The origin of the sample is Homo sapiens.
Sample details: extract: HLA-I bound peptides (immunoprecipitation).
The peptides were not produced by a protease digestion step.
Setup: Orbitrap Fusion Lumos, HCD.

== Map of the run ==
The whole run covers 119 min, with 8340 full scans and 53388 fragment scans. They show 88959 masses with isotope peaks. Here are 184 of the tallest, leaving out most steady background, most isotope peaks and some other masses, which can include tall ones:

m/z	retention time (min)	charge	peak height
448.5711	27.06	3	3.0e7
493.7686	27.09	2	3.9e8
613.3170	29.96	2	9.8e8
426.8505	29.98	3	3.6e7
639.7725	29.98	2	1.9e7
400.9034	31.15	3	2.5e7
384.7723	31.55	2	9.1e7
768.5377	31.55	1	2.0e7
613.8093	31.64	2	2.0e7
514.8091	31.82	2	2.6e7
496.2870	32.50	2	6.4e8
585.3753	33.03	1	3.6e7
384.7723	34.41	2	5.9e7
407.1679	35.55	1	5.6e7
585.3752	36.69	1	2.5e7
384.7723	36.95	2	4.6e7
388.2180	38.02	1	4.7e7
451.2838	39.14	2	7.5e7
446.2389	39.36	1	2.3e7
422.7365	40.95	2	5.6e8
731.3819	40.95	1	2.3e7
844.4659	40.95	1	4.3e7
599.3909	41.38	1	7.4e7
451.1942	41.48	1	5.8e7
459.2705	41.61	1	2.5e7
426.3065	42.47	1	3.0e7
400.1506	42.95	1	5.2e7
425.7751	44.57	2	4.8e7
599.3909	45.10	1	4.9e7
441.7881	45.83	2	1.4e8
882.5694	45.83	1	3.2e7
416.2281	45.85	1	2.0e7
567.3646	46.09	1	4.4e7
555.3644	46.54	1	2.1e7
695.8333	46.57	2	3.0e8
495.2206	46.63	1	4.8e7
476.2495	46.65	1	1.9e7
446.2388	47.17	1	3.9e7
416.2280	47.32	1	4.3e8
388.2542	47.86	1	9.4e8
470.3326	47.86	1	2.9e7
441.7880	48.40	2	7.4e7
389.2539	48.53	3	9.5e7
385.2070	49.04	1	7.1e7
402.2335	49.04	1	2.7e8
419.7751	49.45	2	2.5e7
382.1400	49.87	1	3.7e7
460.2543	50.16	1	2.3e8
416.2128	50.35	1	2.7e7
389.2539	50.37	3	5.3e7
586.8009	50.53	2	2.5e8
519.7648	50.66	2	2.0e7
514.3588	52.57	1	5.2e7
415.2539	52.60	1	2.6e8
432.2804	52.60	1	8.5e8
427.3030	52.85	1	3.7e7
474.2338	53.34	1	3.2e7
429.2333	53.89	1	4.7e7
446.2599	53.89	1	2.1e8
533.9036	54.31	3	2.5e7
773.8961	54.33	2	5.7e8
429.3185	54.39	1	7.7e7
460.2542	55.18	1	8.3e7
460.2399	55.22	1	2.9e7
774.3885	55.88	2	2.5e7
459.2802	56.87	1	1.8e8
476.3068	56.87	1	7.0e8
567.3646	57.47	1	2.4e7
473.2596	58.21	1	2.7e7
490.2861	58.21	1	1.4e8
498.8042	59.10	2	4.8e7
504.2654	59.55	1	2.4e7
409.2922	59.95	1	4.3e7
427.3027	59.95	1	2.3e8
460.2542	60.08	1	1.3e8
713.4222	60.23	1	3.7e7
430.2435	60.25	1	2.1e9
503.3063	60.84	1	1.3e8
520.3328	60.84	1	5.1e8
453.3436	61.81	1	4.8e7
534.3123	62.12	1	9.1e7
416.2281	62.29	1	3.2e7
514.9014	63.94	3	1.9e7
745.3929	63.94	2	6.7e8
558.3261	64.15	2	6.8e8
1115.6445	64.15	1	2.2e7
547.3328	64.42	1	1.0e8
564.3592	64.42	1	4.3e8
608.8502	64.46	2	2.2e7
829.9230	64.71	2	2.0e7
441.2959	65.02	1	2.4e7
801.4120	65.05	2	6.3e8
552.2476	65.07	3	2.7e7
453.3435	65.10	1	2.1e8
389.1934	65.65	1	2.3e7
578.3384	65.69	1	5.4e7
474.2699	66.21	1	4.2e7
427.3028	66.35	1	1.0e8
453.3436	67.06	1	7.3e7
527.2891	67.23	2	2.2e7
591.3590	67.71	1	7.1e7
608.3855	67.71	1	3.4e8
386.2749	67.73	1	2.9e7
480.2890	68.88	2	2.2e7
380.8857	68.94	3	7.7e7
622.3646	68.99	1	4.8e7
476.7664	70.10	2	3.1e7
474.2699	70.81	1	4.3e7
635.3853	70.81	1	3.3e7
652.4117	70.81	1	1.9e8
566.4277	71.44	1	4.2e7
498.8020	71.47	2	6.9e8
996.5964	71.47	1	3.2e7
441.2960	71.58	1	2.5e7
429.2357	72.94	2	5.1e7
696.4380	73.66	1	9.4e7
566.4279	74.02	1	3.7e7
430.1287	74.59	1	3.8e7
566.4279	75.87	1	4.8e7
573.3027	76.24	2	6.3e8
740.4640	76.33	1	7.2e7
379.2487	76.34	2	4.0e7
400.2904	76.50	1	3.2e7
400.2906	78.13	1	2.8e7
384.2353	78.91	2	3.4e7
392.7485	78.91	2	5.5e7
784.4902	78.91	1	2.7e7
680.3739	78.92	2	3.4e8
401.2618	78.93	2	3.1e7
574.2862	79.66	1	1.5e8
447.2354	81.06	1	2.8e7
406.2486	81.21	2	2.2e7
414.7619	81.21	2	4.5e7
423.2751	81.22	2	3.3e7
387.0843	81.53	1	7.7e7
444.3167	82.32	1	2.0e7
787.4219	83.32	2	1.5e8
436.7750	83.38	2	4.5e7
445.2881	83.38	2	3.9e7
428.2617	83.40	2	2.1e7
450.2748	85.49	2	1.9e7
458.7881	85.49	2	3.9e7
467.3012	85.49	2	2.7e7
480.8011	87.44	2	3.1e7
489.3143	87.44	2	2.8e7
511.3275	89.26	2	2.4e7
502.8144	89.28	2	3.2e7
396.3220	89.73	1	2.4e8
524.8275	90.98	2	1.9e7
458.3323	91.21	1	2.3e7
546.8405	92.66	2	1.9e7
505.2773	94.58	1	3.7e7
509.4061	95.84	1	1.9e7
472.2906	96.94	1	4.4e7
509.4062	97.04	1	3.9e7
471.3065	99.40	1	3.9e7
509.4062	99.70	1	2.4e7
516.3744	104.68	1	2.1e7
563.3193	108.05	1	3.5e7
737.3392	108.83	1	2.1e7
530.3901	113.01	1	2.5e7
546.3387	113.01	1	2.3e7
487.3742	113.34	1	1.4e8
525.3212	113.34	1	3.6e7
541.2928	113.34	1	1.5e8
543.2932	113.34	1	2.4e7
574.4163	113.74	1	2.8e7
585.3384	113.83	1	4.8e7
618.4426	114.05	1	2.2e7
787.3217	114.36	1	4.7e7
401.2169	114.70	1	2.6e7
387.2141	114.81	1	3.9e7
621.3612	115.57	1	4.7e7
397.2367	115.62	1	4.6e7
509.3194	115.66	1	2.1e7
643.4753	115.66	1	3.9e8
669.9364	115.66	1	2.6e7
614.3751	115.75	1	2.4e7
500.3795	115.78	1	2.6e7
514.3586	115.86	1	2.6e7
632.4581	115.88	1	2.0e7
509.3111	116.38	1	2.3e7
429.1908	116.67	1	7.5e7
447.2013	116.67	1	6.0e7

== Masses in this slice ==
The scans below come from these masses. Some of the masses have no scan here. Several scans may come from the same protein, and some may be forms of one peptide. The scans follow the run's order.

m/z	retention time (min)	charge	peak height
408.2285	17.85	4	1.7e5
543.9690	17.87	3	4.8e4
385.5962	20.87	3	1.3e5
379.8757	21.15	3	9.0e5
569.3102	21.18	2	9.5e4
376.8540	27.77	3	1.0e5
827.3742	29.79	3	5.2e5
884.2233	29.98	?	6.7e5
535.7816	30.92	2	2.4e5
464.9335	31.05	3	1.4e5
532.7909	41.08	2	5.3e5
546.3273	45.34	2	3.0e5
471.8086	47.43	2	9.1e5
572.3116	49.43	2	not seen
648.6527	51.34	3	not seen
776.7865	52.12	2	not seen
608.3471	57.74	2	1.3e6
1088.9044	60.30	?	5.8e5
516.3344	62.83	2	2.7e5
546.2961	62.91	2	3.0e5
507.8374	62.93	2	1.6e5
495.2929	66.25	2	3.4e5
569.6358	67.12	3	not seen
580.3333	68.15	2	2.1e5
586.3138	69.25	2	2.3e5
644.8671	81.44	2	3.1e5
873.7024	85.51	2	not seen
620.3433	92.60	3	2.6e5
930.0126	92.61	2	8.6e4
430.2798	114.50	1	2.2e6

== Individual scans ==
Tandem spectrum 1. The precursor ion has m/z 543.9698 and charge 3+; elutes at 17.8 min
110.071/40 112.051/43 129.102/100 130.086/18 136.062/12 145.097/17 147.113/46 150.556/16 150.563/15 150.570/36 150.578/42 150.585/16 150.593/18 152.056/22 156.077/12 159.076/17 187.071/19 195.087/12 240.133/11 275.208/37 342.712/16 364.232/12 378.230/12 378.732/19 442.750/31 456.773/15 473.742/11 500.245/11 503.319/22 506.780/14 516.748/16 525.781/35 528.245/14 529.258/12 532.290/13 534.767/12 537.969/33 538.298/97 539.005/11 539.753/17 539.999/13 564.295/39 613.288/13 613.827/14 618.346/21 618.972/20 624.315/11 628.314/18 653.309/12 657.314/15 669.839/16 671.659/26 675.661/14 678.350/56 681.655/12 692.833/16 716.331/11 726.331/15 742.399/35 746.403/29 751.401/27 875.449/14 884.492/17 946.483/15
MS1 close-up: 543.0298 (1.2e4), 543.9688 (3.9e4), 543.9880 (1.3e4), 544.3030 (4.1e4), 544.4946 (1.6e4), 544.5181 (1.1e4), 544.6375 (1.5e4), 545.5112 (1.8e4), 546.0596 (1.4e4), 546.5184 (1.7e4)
Assignment: KRAKEAAEQDVEKK
Reliability: very strong
Source protein: Large ribosomal subunit protein eL13 (RPL13, P26373)
Peak labels:
129.102  y1-H2O
538.298  precursor-NH3+++
678.350  b12++
147.113  y1
564.295  b10++
275.208  y2
742.399  b13++
537.969  precursor-H2O+++
442.750  b8++
746.403  y6
751.401  y13++
503.319  y4
618.346  y5
130.086  y1-NH3
884.492  b8
669.839  b12-NH3++
342.712  b6++
946.483  y8
875.449  y7
506.780  b9++
613.827  b11++
378.230  b7++
473.742  y8++

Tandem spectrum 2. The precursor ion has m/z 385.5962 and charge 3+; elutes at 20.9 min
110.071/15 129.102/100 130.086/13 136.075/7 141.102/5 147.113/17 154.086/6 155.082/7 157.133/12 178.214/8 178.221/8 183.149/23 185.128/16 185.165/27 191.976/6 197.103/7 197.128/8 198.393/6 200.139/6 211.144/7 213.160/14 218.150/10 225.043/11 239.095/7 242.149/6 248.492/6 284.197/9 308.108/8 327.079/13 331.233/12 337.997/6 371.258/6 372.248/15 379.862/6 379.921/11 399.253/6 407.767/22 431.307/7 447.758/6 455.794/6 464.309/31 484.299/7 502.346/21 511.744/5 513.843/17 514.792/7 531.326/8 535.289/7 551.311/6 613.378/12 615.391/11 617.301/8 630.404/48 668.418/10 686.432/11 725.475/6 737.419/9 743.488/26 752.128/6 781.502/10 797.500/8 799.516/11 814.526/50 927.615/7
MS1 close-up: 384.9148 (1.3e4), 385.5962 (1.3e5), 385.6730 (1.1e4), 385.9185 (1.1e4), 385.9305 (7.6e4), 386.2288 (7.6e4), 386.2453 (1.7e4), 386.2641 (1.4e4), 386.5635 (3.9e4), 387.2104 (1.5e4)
Assignment: KVLALQARKK
Reliability: very strong
Source protein: SRSF protein kinase 1 (SRPK1, Q96SB4)
Peak labels:
129.102  y1-H2O
814.526  y7
630.404  y5
464.309  y8++
743.488  y6
407.767  y7++
502.346  y4
147.113  y1
513.843  y9++
372.248  y6++
130.086  y1-NH3
613.378  y5-NH3
379.921  precursor-NH3+++
284.197  int(VLA)
797.500  y7-NH3
211.144  b2-NH3
484.299  int(QARK)
431.307  y3
927.615  y8
455.794  y8-NH3++
399.253  y7-NH3++

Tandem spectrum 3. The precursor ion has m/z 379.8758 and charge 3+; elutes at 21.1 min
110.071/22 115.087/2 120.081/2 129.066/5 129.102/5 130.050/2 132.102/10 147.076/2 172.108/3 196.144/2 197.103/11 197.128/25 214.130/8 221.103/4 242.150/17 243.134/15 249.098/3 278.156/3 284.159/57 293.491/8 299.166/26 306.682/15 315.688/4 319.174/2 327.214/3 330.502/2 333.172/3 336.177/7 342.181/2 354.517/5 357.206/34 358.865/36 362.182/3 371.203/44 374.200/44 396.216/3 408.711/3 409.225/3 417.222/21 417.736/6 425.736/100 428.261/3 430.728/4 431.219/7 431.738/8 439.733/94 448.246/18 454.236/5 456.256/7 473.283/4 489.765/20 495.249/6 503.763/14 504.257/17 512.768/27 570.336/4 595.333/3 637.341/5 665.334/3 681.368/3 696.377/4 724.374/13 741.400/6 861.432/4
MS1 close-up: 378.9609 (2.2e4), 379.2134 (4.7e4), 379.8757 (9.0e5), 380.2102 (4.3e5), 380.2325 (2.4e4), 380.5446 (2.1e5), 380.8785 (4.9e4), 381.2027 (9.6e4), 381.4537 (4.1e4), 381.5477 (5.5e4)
Assignment: GRIEREHQI
Reliability: very strong
Source protein: EH domain-containing protein 3 (EHD3, Q9NZN3)
Peak labels:
439.733  b7++
371.203  b6++
374.200  precursor-NH3+++
110.071  H immonium
242.150  y2-H2O
306.682  b5++
243.134  y2-NH3
503.763  b8++
724.374  b6-NH3
197.103  b2-NH3
132.102  y1
214.130  b2
456.256  b4
431.219  b7-NH3++
741.400  b6
495.249  b8-NH3++
454.236  y7-NH3++
430.728  b7-H2O++
861.432  b7-NH3
665.334  y5-NH3
595.333  b5-NH3
428.261  a4
327.214  b3
333.172  y5-NH3++

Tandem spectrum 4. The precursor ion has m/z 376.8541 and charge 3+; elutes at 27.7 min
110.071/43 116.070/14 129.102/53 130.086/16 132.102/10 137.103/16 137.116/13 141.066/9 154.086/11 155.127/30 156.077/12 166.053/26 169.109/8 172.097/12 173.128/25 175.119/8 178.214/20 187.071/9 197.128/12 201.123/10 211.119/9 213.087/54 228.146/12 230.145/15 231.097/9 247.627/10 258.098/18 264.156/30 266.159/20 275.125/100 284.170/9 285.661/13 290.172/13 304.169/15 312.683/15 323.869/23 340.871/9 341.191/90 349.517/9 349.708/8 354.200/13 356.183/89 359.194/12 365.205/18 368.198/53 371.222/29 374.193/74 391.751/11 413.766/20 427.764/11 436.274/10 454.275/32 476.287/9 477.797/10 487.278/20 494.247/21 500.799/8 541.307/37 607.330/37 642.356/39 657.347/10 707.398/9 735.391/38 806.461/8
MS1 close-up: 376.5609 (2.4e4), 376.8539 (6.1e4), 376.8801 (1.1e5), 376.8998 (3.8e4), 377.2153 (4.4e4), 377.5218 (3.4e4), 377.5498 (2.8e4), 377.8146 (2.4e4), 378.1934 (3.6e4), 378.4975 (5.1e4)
Assignment: ARHELQVEM[Oxidation]
Reliability: very strong
Source protein: Protein diaphanous homolog 1 (DIAPH1, O60610)
Peak labels:
368.198  b6++
110.071  H immonium
735.391  b6
607.330  b5
166.053  y1
494.247  b4
365.205  b3
304.169  b5++
228.146  b2
359.194  b6-H2O++
247.627  b4++
211.119  b2-NH3
231.097  y2-CH4SO
707.398  a6

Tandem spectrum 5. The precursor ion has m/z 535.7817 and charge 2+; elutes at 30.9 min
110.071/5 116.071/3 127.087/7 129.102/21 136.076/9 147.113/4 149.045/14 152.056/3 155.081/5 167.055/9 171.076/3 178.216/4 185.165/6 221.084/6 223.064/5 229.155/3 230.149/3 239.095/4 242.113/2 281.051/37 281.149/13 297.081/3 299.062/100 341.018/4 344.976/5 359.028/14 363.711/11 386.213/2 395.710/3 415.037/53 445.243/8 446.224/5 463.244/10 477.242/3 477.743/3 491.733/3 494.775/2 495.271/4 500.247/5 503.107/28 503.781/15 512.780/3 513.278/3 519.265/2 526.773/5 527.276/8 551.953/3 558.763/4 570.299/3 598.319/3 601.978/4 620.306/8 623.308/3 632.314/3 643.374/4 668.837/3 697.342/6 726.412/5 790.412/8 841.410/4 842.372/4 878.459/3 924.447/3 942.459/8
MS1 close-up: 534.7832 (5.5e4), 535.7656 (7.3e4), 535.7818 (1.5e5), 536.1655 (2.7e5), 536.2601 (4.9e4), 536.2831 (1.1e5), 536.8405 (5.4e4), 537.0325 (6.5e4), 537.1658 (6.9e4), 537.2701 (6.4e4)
Assignment: KTKEGVM[Oxidation]YV
Reliability: strong
Source protein: Gamma-synuclein (SNCG, O76070)
Peak labels:
503.781  precursor-CH4SO++
281.149  y2
136.076  Y immonium
942.459  y8
790.412  b7
726.412  b7-CH4SO
526.773  precursor-H2O++
841.410  y7
643.374  b6
395.710  b7++
878.459  y8-CH4SO
477.743  b8++ isotope
477.242  b8++
230.149  b2
924.447  y8-H2O

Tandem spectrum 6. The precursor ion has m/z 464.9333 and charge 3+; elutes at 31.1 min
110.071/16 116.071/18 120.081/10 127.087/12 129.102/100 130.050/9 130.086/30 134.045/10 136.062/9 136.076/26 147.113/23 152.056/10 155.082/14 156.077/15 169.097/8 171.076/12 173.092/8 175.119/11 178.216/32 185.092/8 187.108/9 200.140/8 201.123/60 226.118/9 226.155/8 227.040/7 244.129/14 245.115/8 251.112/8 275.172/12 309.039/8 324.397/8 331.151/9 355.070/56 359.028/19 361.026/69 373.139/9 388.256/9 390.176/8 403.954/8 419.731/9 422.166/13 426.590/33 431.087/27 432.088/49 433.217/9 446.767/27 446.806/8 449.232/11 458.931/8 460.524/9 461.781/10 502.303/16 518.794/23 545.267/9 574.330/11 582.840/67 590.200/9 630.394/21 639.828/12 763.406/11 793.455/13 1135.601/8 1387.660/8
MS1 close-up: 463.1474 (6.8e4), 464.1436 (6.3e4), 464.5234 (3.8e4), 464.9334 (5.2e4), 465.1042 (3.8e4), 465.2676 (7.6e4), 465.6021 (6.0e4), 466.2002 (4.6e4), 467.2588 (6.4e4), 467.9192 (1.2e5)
Assignment: DLKDKYKNIGAK
Reliability: very strong
Source protein: 60 kDa heat shock protein, mitochondrial (HSPD1, P10809)
Peak labels:
129.102  y1-H2O
582.840  y10++
201.123  a2
426.590  y11+++
130.086  y1-NH3
136.076  Y immonium
518.794  y9++
147.113  y1
630.394  y6
502.303  y5
793.455  y7
275.172  y3
763.406  b6
574.330  y10-NH3++
388.256  y4
200.140  y2-H2O
458.931  precursor-H2O+++

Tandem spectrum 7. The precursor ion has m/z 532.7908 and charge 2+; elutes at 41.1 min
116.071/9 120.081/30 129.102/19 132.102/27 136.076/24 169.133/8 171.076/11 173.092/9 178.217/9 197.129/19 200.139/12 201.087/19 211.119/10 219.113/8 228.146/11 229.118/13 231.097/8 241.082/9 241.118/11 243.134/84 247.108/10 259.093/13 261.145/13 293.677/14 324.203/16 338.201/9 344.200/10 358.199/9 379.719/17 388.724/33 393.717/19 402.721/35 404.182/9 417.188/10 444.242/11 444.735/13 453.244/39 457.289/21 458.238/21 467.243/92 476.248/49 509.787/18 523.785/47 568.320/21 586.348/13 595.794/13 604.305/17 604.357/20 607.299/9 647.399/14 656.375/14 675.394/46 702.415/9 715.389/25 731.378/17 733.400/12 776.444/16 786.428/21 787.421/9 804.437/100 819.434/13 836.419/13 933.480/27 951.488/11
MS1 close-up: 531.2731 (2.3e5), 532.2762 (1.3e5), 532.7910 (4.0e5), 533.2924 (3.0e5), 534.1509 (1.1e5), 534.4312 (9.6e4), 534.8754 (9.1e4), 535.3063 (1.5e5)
Assignment: ARTKFAEEL
Reliability: very strong
Source protein: Apolipoprotein L6 (APOL6, Q9BWW8)
Peak labels:
804.437  b7
467.243  b8++
243.134  y2-H2O
476.248  int(KFAE)
523.785  precursor-H2O++
675.394  b6
402.721  b7++
120.081  F immonium
132.102  y1
933.480  b8
458.238  b8-H2O++
457.289  b4
786.428  b7-H2O
604.357  b5
393.717  b7-H2O++
201.087  int(AE)
776.444  a7
293.677  b5-H2O++
647.399  a6
586.348  b5-H2O
261.145  y2
259.093  int(EE)
228.146  b2
211.119  b2-NH3
241.082  int(EE-H2O)
173.092  int(AE-CO)
338.201  b6++
231.097  int(EE-CO)
219.113  int(FA)

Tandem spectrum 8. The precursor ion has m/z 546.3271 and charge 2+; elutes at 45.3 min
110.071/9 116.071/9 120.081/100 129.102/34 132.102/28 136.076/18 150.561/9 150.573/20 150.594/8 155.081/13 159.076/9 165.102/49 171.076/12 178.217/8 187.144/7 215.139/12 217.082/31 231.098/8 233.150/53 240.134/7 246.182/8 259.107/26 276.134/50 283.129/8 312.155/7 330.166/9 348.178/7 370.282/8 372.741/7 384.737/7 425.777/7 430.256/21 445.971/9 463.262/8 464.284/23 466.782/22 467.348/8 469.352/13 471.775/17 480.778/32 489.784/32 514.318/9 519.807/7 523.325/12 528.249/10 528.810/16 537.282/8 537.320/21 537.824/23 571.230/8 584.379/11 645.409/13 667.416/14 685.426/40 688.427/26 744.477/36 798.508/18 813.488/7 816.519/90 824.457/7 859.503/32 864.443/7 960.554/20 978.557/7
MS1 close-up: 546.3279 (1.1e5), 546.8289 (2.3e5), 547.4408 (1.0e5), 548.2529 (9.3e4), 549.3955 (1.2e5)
Assignment: FQKKLVDTI
Reliability: very strong
Source protein: Guanylate-binding protein 4 (GBP4, Q96PP9)
Peak labels:
120.081  F immonium
816.519  y7
233.150  y2
276.134  b2
744.477  b6
859.503  b7
480.778  b8++
217.082  int(DT)
132.102  y1
688.427  y6
259.107  b2-NH3
464.284  y8-NH3++
537.824  precursor-H2O++ isotope
537.320  precursor-H2O++
430.256  b7++
960.554  b8
798.508  y7-H2O
471.775  b8-H2O++
469.352  int(KKLV)
645.409  b5
215.139  y2-H2O
330.166  y3-H2O
514.318  b4-H2O
370.282  int(KKL)
348.178  y3
372.741  b6++

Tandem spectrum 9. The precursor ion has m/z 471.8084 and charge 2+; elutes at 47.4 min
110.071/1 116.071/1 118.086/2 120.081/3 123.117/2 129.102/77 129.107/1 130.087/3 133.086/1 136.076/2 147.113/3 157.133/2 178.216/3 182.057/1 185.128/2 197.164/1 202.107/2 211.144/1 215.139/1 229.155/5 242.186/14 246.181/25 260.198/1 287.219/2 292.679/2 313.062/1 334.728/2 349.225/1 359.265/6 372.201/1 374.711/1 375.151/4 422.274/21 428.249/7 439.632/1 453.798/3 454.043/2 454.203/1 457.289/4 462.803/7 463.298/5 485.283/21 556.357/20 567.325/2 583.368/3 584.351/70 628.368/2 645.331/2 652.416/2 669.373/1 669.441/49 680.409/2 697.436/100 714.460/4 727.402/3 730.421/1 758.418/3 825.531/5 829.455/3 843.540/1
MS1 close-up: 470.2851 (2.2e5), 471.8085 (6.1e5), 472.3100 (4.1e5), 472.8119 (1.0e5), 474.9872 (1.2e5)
Assignment: RAGSIVLKV
Reliability: weak
Alternative assignments: VRQTVLKV, weak
Source protein: Actin-related protein 2/3 complex subunit 5 (ARPC5, O15511), if the peptide is right
Peak labels under the best match:
697.436  b7
584.351  b6
669.441  a7
246.181  y2
485.283  b5
556.357  a6
242.186  int(LK)
462.803  precursor-H2O++
359.265  y3
825.531  b8
463.298  precursor-NH3++
229.155  y2-NH3
457.289  a5
567.325  b6-NH3
118.086  y1
680.409  b7-NH3
292.679  b6++
372.201  b4
349.225  b7++

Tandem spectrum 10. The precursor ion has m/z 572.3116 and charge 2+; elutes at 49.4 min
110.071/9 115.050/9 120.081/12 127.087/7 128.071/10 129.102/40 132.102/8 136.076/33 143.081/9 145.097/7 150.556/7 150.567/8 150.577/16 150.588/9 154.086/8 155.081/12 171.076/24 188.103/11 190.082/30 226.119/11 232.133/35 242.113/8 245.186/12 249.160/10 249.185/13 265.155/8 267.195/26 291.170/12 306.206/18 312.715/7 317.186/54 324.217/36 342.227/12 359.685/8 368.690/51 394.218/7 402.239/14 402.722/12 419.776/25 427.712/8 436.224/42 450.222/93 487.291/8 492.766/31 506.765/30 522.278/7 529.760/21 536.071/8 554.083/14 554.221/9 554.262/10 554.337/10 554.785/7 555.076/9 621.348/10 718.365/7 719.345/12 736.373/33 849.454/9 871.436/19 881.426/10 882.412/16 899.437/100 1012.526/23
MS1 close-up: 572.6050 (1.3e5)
Assignment: KQHQVDYIL
Reliability: very strong
Source protein: SEC14-like protein 1 (SEC14L1, Q92503)
Peak labels:
899.437  b7
450.222  b7++
368.690  b6++
136.076  Y immonium
736.373  b6
506.765  b8++
1012.526  b8
871.436  a7
882.412  b7-NH3
245.186  y2
719.345  b6-NH3
881.426  b7-H2O
621.348  b5
110.071  H immonium
359.685  b6-H2O++
132.102  y1
718.365  b6-H2O
394.218  b3
522.278  b4

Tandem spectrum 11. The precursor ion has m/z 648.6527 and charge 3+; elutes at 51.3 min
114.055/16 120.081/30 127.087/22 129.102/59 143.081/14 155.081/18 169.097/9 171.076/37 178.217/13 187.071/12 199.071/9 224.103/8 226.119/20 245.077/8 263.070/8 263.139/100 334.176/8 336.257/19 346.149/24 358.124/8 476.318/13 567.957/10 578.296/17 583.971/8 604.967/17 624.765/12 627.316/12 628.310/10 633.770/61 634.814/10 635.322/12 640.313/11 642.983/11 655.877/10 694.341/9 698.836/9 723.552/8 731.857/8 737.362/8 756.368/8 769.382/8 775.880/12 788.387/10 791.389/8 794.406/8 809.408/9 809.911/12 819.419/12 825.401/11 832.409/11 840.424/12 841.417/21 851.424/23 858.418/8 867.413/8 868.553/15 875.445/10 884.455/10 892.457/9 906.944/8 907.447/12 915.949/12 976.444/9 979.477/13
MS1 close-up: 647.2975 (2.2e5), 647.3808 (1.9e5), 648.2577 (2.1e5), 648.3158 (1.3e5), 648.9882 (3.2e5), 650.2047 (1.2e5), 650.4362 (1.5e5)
Assignment: [Acetyl]-AEDM[Oxidation]ETKIKNYKTAPF
Reliability: very strong
Source protein: Cytochrome c oxidase subunit 6B1 (COX6B1, P14854)
Peak labels:
263.139  y2
120.081  F immonium
851.424  y14++
114.055  b1
840.424  y7
627.316  precursor-CH4SO+++
907.447  y15-H2O++ isotope
915.949  y15++
832.409  b14-H2O++
655.877  y11++
567.957  y14+++
906.944  y15-H2O++
358.124  b3
334.176  y3

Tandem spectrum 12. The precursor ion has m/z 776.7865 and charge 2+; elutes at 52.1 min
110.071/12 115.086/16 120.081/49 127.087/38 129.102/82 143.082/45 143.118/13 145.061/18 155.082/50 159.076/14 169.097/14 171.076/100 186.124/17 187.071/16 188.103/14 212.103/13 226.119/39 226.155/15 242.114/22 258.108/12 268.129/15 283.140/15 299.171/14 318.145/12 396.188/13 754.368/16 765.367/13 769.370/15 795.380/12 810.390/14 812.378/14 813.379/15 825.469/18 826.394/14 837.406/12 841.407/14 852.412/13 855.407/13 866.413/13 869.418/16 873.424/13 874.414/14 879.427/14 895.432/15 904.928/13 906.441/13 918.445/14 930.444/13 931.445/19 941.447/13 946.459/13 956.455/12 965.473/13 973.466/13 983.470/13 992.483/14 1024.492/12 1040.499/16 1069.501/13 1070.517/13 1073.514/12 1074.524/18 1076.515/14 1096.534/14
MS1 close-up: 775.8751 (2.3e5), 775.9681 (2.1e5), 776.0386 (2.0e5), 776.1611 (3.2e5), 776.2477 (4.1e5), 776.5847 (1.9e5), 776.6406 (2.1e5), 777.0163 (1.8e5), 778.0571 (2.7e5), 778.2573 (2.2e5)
Assignment: no peptide assigned

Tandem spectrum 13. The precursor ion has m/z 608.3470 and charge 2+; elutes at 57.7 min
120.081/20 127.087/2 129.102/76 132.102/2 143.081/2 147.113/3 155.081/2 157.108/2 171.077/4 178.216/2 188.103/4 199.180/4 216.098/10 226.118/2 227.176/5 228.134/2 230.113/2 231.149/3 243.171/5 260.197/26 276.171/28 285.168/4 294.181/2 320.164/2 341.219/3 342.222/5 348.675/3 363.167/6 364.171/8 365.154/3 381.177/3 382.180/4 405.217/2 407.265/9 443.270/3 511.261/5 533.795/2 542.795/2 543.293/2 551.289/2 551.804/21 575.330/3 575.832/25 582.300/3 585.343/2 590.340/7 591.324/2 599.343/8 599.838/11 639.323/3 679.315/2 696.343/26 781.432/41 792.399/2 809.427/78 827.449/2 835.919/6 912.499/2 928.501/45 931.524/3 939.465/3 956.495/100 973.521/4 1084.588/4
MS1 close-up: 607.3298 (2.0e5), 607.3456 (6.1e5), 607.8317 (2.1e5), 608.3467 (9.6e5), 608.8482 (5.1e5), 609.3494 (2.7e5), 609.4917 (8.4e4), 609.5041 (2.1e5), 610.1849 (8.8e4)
Assignment: RQPEAGGIFKI
Reliability: very strong
Source protein: Regucalcin (RGN, Q15493)
Peak labels:
956.495  b9
809.427  b8
928.501  a9
781.432  a8
276.171  int(FK)
260.197  y2
696.343  b7
120.081  F immonium
599.838  precursor-NH3++
407.265  y3
599.343  precursor-H2O++
243.171  y2-NH3
511.261  b4
285.168  b2
1084.588  b10
931.524  y9
639.323  b6
582.300  b5
348.675  b7++
939.465  b9-NH3
533.795  b10-H2O++
226.118  int(QP)
405.217  b8++
792.399  b8-NH3
228.134  int(GGI)
543.293  b10++ isotope
132.102  y1
542.795  b10++
679.315  b7-NH3
320.164  b6++

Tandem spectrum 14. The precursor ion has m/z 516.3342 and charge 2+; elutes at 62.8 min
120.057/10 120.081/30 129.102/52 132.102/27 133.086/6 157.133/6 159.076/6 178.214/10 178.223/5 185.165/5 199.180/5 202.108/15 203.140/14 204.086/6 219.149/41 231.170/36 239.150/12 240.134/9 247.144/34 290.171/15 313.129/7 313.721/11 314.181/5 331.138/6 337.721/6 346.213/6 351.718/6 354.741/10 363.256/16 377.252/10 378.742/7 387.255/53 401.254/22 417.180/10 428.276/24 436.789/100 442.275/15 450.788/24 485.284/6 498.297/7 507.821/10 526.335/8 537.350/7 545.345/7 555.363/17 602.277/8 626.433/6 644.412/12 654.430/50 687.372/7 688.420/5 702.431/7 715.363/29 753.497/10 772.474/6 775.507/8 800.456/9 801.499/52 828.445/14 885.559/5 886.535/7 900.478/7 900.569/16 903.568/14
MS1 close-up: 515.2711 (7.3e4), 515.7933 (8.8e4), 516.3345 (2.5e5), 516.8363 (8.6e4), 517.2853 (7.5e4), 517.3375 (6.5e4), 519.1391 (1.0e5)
Assignment: KQGKIVFVL
Reliability: very strong
Source protein: 4-hydroxyphenylpyruvate dioxygenase (HPD, P32754)
Peak labels:
801.499  b7
654.430  b6
231.170  y2
120.081  F immonium
132.102  y1
450.788  b8++
401.254  b7++
555.363  b5
900.569  b8
442.275  b4
903.568  y8
239.150  b2-H2O
507.821  precursor-NH3++
240.134  b2-NH3
775.507  y7
537.350  b5-H2O
886.535  y8-NH3
626.433  a6
346.213  int(VFV)
314.181  b3

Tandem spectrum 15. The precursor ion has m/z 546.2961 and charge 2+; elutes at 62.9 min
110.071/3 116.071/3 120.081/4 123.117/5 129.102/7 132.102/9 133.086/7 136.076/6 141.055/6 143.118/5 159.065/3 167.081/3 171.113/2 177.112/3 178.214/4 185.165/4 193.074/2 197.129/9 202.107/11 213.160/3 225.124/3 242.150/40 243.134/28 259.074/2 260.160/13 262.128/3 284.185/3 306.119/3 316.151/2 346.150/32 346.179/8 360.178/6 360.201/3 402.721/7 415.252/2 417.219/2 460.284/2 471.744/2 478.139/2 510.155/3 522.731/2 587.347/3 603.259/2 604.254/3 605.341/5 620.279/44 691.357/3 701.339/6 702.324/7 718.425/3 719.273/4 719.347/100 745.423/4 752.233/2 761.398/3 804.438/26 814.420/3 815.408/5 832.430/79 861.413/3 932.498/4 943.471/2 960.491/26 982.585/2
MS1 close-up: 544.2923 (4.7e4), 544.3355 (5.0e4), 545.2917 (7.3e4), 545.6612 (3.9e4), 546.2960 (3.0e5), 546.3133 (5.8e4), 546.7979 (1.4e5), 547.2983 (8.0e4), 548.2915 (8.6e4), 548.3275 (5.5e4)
Assignment: QRYGDVLQI
Reliability: very strong
Source protein: Cytochrome P450 1A2 (CYP1A2, P05177)
Peak labels:
719.347  b6
832.430  b7
620.279  b5
242.150  y2-H2O
243.134  y2-NH3
804.438  a7
960.491  b8
260.160  y2
132.102  y1
702.324  b6-NH3
360.178  b6++
136.076  Y immonium
701.339  b6-H2O
815.408  b7-NH3
932.498  a8
185.165  int(VL-CO)
814.420  b7-H2O
691.357  a6
213.160  int(VL)
943.471  b8-NH3
471.744  b8-H2O++

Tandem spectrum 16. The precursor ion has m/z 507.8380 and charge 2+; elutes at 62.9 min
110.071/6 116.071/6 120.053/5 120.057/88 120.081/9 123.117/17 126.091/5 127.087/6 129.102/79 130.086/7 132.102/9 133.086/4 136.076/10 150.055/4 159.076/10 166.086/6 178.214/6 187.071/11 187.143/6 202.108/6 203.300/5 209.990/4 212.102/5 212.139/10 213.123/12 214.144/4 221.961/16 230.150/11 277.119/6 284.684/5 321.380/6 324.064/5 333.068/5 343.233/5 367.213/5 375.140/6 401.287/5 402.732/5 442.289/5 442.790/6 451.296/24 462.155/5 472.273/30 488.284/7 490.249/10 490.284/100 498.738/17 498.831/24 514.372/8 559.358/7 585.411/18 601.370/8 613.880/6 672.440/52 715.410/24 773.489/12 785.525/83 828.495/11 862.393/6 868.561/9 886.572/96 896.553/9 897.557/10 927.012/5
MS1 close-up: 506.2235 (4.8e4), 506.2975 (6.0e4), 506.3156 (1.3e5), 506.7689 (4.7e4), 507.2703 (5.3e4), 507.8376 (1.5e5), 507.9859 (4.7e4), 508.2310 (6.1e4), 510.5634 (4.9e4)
Assignment: KTLSAILRI
Reliability: very strong
Source protein: Ribonuclease P protein subunit p14 (RPP14, O95059)
Peak labels:
886.572  y8
785.525  y7
672.440  y6
498.831  precursor-H2O++
585.411  y5
213.123  b2-NH3
230.150  b2
212.139  b2-H2O
132.102  y1
868.561  y8-H2O
514.372  y4
442.790  b8++ isotope
442.289  b8++
343.233  b3
401.287  y3

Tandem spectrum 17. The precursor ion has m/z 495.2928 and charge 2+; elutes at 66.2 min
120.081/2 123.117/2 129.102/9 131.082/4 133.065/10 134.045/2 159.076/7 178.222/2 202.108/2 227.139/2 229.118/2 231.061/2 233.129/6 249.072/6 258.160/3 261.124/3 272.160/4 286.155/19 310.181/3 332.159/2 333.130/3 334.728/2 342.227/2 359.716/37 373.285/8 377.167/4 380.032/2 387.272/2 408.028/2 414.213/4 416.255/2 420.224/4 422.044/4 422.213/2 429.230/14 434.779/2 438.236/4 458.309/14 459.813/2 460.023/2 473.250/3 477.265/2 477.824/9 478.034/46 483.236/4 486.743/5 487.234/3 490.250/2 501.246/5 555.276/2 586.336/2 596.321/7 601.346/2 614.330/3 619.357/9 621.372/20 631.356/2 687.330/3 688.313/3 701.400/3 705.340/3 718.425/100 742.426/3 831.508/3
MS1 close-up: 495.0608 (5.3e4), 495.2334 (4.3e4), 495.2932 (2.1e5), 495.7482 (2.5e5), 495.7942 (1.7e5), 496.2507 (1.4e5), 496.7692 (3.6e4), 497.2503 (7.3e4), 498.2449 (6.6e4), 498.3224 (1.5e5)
Assignment: SAIPYALRV
Reliability: very strong
Source protein: Fibrinogen gamma chain (FGG, P02679)
Peak labels:
718.425  y6
359.716  y6++
621.372  y5
458.309  y4
159.076  b2
233.129  int(PY-CO)
131.082  a2
272.160  b3
831.508  y7
261.124  int(PY)
701.400  y6-NH3
332.159  int(PYA)
387.272  y3
601.346  int(PYALR)
416.255  y7++

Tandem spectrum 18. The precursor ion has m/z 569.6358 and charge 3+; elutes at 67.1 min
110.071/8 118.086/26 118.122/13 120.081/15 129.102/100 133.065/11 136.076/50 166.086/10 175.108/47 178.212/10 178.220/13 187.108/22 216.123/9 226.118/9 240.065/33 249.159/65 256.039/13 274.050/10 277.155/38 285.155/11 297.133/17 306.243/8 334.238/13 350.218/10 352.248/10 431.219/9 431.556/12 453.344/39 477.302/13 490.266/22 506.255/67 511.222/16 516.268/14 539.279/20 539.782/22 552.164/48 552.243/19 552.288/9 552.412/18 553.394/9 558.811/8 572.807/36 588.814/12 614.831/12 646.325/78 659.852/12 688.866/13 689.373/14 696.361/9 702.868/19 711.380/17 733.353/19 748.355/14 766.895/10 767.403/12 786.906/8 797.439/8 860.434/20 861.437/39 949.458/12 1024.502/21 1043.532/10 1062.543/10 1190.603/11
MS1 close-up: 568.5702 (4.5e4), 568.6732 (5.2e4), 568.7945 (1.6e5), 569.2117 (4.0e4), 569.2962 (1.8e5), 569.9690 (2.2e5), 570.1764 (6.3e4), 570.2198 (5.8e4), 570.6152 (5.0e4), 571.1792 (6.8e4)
Assignment: DVKFGADARALM[Oxidation]LQGV
Reliability: very strong
Source protein: 60 kDa heat shock protein, mitochondrial (HSPD1, P10809)
Peak labels:
646.325  b12++
175.108  y2
572.807  b11++
118.086  y1
187.108  a2
490.266  b4
702.868  b13++
733.353  b7
120.081  F immonium
516.268  b10++
767.403  b14++ isotope
285.155  y3-H2O
766.895  b14++

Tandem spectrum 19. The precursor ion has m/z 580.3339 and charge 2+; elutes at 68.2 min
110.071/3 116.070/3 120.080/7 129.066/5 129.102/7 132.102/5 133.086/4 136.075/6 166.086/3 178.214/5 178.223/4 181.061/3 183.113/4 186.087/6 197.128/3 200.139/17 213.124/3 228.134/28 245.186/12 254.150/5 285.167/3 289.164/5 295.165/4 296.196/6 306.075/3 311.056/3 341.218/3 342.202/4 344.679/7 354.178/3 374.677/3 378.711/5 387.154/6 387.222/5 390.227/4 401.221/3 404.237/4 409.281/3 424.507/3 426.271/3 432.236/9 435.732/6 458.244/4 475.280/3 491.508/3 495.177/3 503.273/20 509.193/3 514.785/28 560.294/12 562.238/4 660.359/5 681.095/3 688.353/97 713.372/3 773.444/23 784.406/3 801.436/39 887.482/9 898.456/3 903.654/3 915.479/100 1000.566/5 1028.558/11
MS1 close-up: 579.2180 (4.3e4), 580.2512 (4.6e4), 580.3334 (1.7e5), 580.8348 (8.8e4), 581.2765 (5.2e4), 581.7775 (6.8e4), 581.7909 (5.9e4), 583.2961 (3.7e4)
Assignment: RQFAGQINLL
Reliability: very strong
Source protein: StAR-related lipid transfer protein 8 (STARD8, Q92502)
Peak labels:
915.479  b8
688.353  b6
801.436  b7
228.134  int(IN)
514.785  b9++
773.444  a7
503.273  b4
200.139  int(IN-CO)
245.186  y2
560.294  b5
1028.558  b9
887.482  a8
432.236  b3
120.080  F immonium
344.679  b6++
186.087  int(GQ)
1000.566  a9
132.102  y1
660.359  a6
129.066  int(AG)
404.237  a3
342.202  y3-NH3
458.244  b8++
401.221  b7++
898.456  b8-NH3
341.218  y3-H2O
475.280  a4
784.406  b7-NH3
285.167  b2

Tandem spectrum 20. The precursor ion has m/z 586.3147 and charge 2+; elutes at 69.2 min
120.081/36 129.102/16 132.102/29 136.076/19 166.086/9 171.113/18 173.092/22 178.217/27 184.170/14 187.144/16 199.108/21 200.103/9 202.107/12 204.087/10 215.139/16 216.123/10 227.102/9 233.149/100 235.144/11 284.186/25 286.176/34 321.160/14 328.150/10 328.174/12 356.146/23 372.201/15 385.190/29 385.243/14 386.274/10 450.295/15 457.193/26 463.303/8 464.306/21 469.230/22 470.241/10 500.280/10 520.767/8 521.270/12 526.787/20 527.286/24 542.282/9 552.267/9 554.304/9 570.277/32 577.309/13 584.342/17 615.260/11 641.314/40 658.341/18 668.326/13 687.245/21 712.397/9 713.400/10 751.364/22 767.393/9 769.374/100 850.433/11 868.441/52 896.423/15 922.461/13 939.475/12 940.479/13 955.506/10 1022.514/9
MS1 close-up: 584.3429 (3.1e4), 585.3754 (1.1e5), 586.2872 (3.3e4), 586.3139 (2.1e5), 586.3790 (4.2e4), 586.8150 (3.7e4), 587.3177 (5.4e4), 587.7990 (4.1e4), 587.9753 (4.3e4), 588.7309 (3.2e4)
Assignment: TPEEIAQVATI
Reliability: very strong
Source protein: 60 kDa heat shock protein, mitochondrial (HSPD1, P10809)
Peak labels:
769.374  b7
233.149  y2
868.441  b8
641.314  b6
286.176  y3-H2O
570.277  b5
132.102  y1
457.193  b4
356.146  int(PEE)
173.092  int(AT)
469.230  int(PEEI)
751.364  b7-H2O
199.108  b2
171.113  a2
584.342  y6-H2O
215.139  y2-H2O
385.243  y4-H2O
668.326  int(PEEIAQ)
940.479  b9 isotope
577.309  precursor-H2O++
939.475  b9
850.433  b8-H2O
328.150  b3
955.506  y9-H2O
227.102  int(PE)
552.267  b5-H2O
1022.514  b10-H2O
200.103  int(AQ)
542.282  a5

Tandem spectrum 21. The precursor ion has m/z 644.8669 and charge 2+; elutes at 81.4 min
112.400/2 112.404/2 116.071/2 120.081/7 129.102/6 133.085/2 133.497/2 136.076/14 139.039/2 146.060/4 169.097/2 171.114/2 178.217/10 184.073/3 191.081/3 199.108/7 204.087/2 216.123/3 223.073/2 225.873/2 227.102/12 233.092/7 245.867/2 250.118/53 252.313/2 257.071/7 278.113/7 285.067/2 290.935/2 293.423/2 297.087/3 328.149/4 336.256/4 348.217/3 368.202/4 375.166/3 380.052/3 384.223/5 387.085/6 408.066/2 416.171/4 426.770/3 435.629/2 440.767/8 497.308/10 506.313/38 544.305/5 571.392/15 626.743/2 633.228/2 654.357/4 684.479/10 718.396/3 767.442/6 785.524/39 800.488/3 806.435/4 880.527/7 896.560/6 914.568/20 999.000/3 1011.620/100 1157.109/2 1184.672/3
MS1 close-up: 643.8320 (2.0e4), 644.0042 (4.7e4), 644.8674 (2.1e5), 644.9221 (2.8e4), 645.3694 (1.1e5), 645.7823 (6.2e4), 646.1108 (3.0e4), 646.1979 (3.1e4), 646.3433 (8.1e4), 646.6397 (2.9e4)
Assignment: NYPETLGRLLI
Reliability: very strong
Source protein: SEC14-like protein 1 (SEC14L1, Q92503) (or a close relative)
Peak labels:
1011.620  y9
250.118  a2
785.524  y7
506.313  y9++
914.568  y8
571.392  y5
136.076  Y immonium
227.102  int(PE)
684.479  y6
497.308  y9-H2O++
199.108  int(PE-CO)
278.113  b2
896.560  y8-H2O
328.149  int(PET)
654.357  int(PETLGR)
375.166  b3
171.114  int(LG)

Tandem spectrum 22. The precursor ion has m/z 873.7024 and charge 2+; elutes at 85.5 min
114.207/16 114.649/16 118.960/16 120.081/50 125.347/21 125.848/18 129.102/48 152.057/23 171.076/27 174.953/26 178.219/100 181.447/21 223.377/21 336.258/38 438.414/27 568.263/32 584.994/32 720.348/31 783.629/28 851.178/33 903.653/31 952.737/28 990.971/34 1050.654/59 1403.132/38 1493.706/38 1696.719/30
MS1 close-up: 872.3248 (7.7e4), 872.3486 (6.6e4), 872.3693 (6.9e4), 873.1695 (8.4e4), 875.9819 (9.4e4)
Assignment: no reliable match

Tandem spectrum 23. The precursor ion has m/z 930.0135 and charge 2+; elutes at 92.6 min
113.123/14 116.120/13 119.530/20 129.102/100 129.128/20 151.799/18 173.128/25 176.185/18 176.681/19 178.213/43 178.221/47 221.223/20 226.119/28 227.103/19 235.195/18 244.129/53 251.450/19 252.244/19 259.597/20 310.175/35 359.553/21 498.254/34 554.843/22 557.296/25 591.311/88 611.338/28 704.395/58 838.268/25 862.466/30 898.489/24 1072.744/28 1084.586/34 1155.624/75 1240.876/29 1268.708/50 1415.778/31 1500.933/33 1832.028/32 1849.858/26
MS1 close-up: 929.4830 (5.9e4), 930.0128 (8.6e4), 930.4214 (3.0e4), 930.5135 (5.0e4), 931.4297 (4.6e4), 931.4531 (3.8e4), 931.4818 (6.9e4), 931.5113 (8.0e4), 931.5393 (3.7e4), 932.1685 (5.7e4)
Assignment: SLDKFLASVSTVLTSKY
Reliability: very strong
Source protein: Hemoglobin subunit alpha (HBA1, P69905) (or a close relative)
Peak labels:
591.311  b5
1155.624  y11
704.395  b6
244.129  int(DK)
1268.708  y12
310.175  y2
1084.586  y10
498.254  y4
1415.778  y13
862.466  b8
611.338  y5
173.128  a2
898.489  y8

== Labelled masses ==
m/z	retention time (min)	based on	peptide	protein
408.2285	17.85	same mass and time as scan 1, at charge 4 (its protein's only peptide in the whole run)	KRAKEAAEQDVEKK	RPL13 (rests on one peptide)
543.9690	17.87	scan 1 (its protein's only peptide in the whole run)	KRAKEAAEQDVEKK	RPL13 (rests on one peptide)
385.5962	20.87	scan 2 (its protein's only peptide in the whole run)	KVLALQARKK	SRPK1 (rests on one peptide)
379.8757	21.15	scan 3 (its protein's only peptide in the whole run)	GRIEREHQI	EHD3 (rests on one peptide)
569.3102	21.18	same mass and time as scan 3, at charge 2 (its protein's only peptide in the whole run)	GRIEREHQI	EHD3 (rests on one peptide)
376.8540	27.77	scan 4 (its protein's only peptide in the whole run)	ARHELQVEM[Oxidation]	DIAPH1 (rests on one peptide)
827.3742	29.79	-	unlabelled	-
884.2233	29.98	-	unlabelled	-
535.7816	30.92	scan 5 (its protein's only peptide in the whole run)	KTKEGVM[Oxidation]YV	SNCG (rests on one peptide)
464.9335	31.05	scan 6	DLKDKYKNIGAK	HSPD1
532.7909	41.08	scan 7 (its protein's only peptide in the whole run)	ARTKFAEEL	APOL6 (rests on one peptide)
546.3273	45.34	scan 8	FQKKLVDTI	GBP4
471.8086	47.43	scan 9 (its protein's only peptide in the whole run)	RAGSIVLKV (only a guess)	ARPC5, if the peptide is right (rests on one peptide)
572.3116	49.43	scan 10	KQHQVDYIL	SEC14L1
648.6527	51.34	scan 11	[Acetyl]-AEDM[Oxidation]ETKIKNYKTAPF	COX6B1
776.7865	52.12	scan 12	unlabelled	-
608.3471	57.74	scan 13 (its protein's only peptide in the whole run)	RQPEAGGIFKI	RGN (rests on one peptide)
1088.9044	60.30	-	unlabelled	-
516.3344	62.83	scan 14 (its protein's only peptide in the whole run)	KQGKIVFVL	HPD (rests on one peptide)
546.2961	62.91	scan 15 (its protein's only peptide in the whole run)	QRYGDVLQI	CYP1A2 (rests on one peptide)
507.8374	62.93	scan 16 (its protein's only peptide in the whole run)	KTLSAILRI	RPP14 (rests on one peptide)
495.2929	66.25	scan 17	SAIPYALRV	FGG
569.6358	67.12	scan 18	DVKFGADARALM[Oxidation]LQGV	HSPD1
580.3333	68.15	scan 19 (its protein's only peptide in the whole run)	RQFAGQINLL	STARD8 (rests on one peptide)
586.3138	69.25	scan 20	TPEEIAQVATI	HSPD1
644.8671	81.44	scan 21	NYPETLGRLLI	SEC14L1 (or a close relative)
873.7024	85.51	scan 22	unlabelled	-
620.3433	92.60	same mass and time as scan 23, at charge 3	SLDKFLASVSTVLTSKY	HBA1 (or a close relative)
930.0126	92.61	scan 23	SLDKFLASVSTVLTSKY	HBA1 (or a close relative)
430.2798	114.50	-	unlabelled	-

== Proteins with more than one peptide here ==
- Scans 6, 18 and 20: 3 peptides of 60 kDa heat shock protein, mitochondrial (HSPD1, P10809). These scans cover residues 29-44, 85-96 and 164-174 of its 573 residues.
- Scans 10 and 21: 2 peptides of SEC14-like protein 1 (SEC14L1, Q92503). These scans cover residues 306-314 and 424-434 of its 715 residues. 1 of the peptides could also come from a close relative.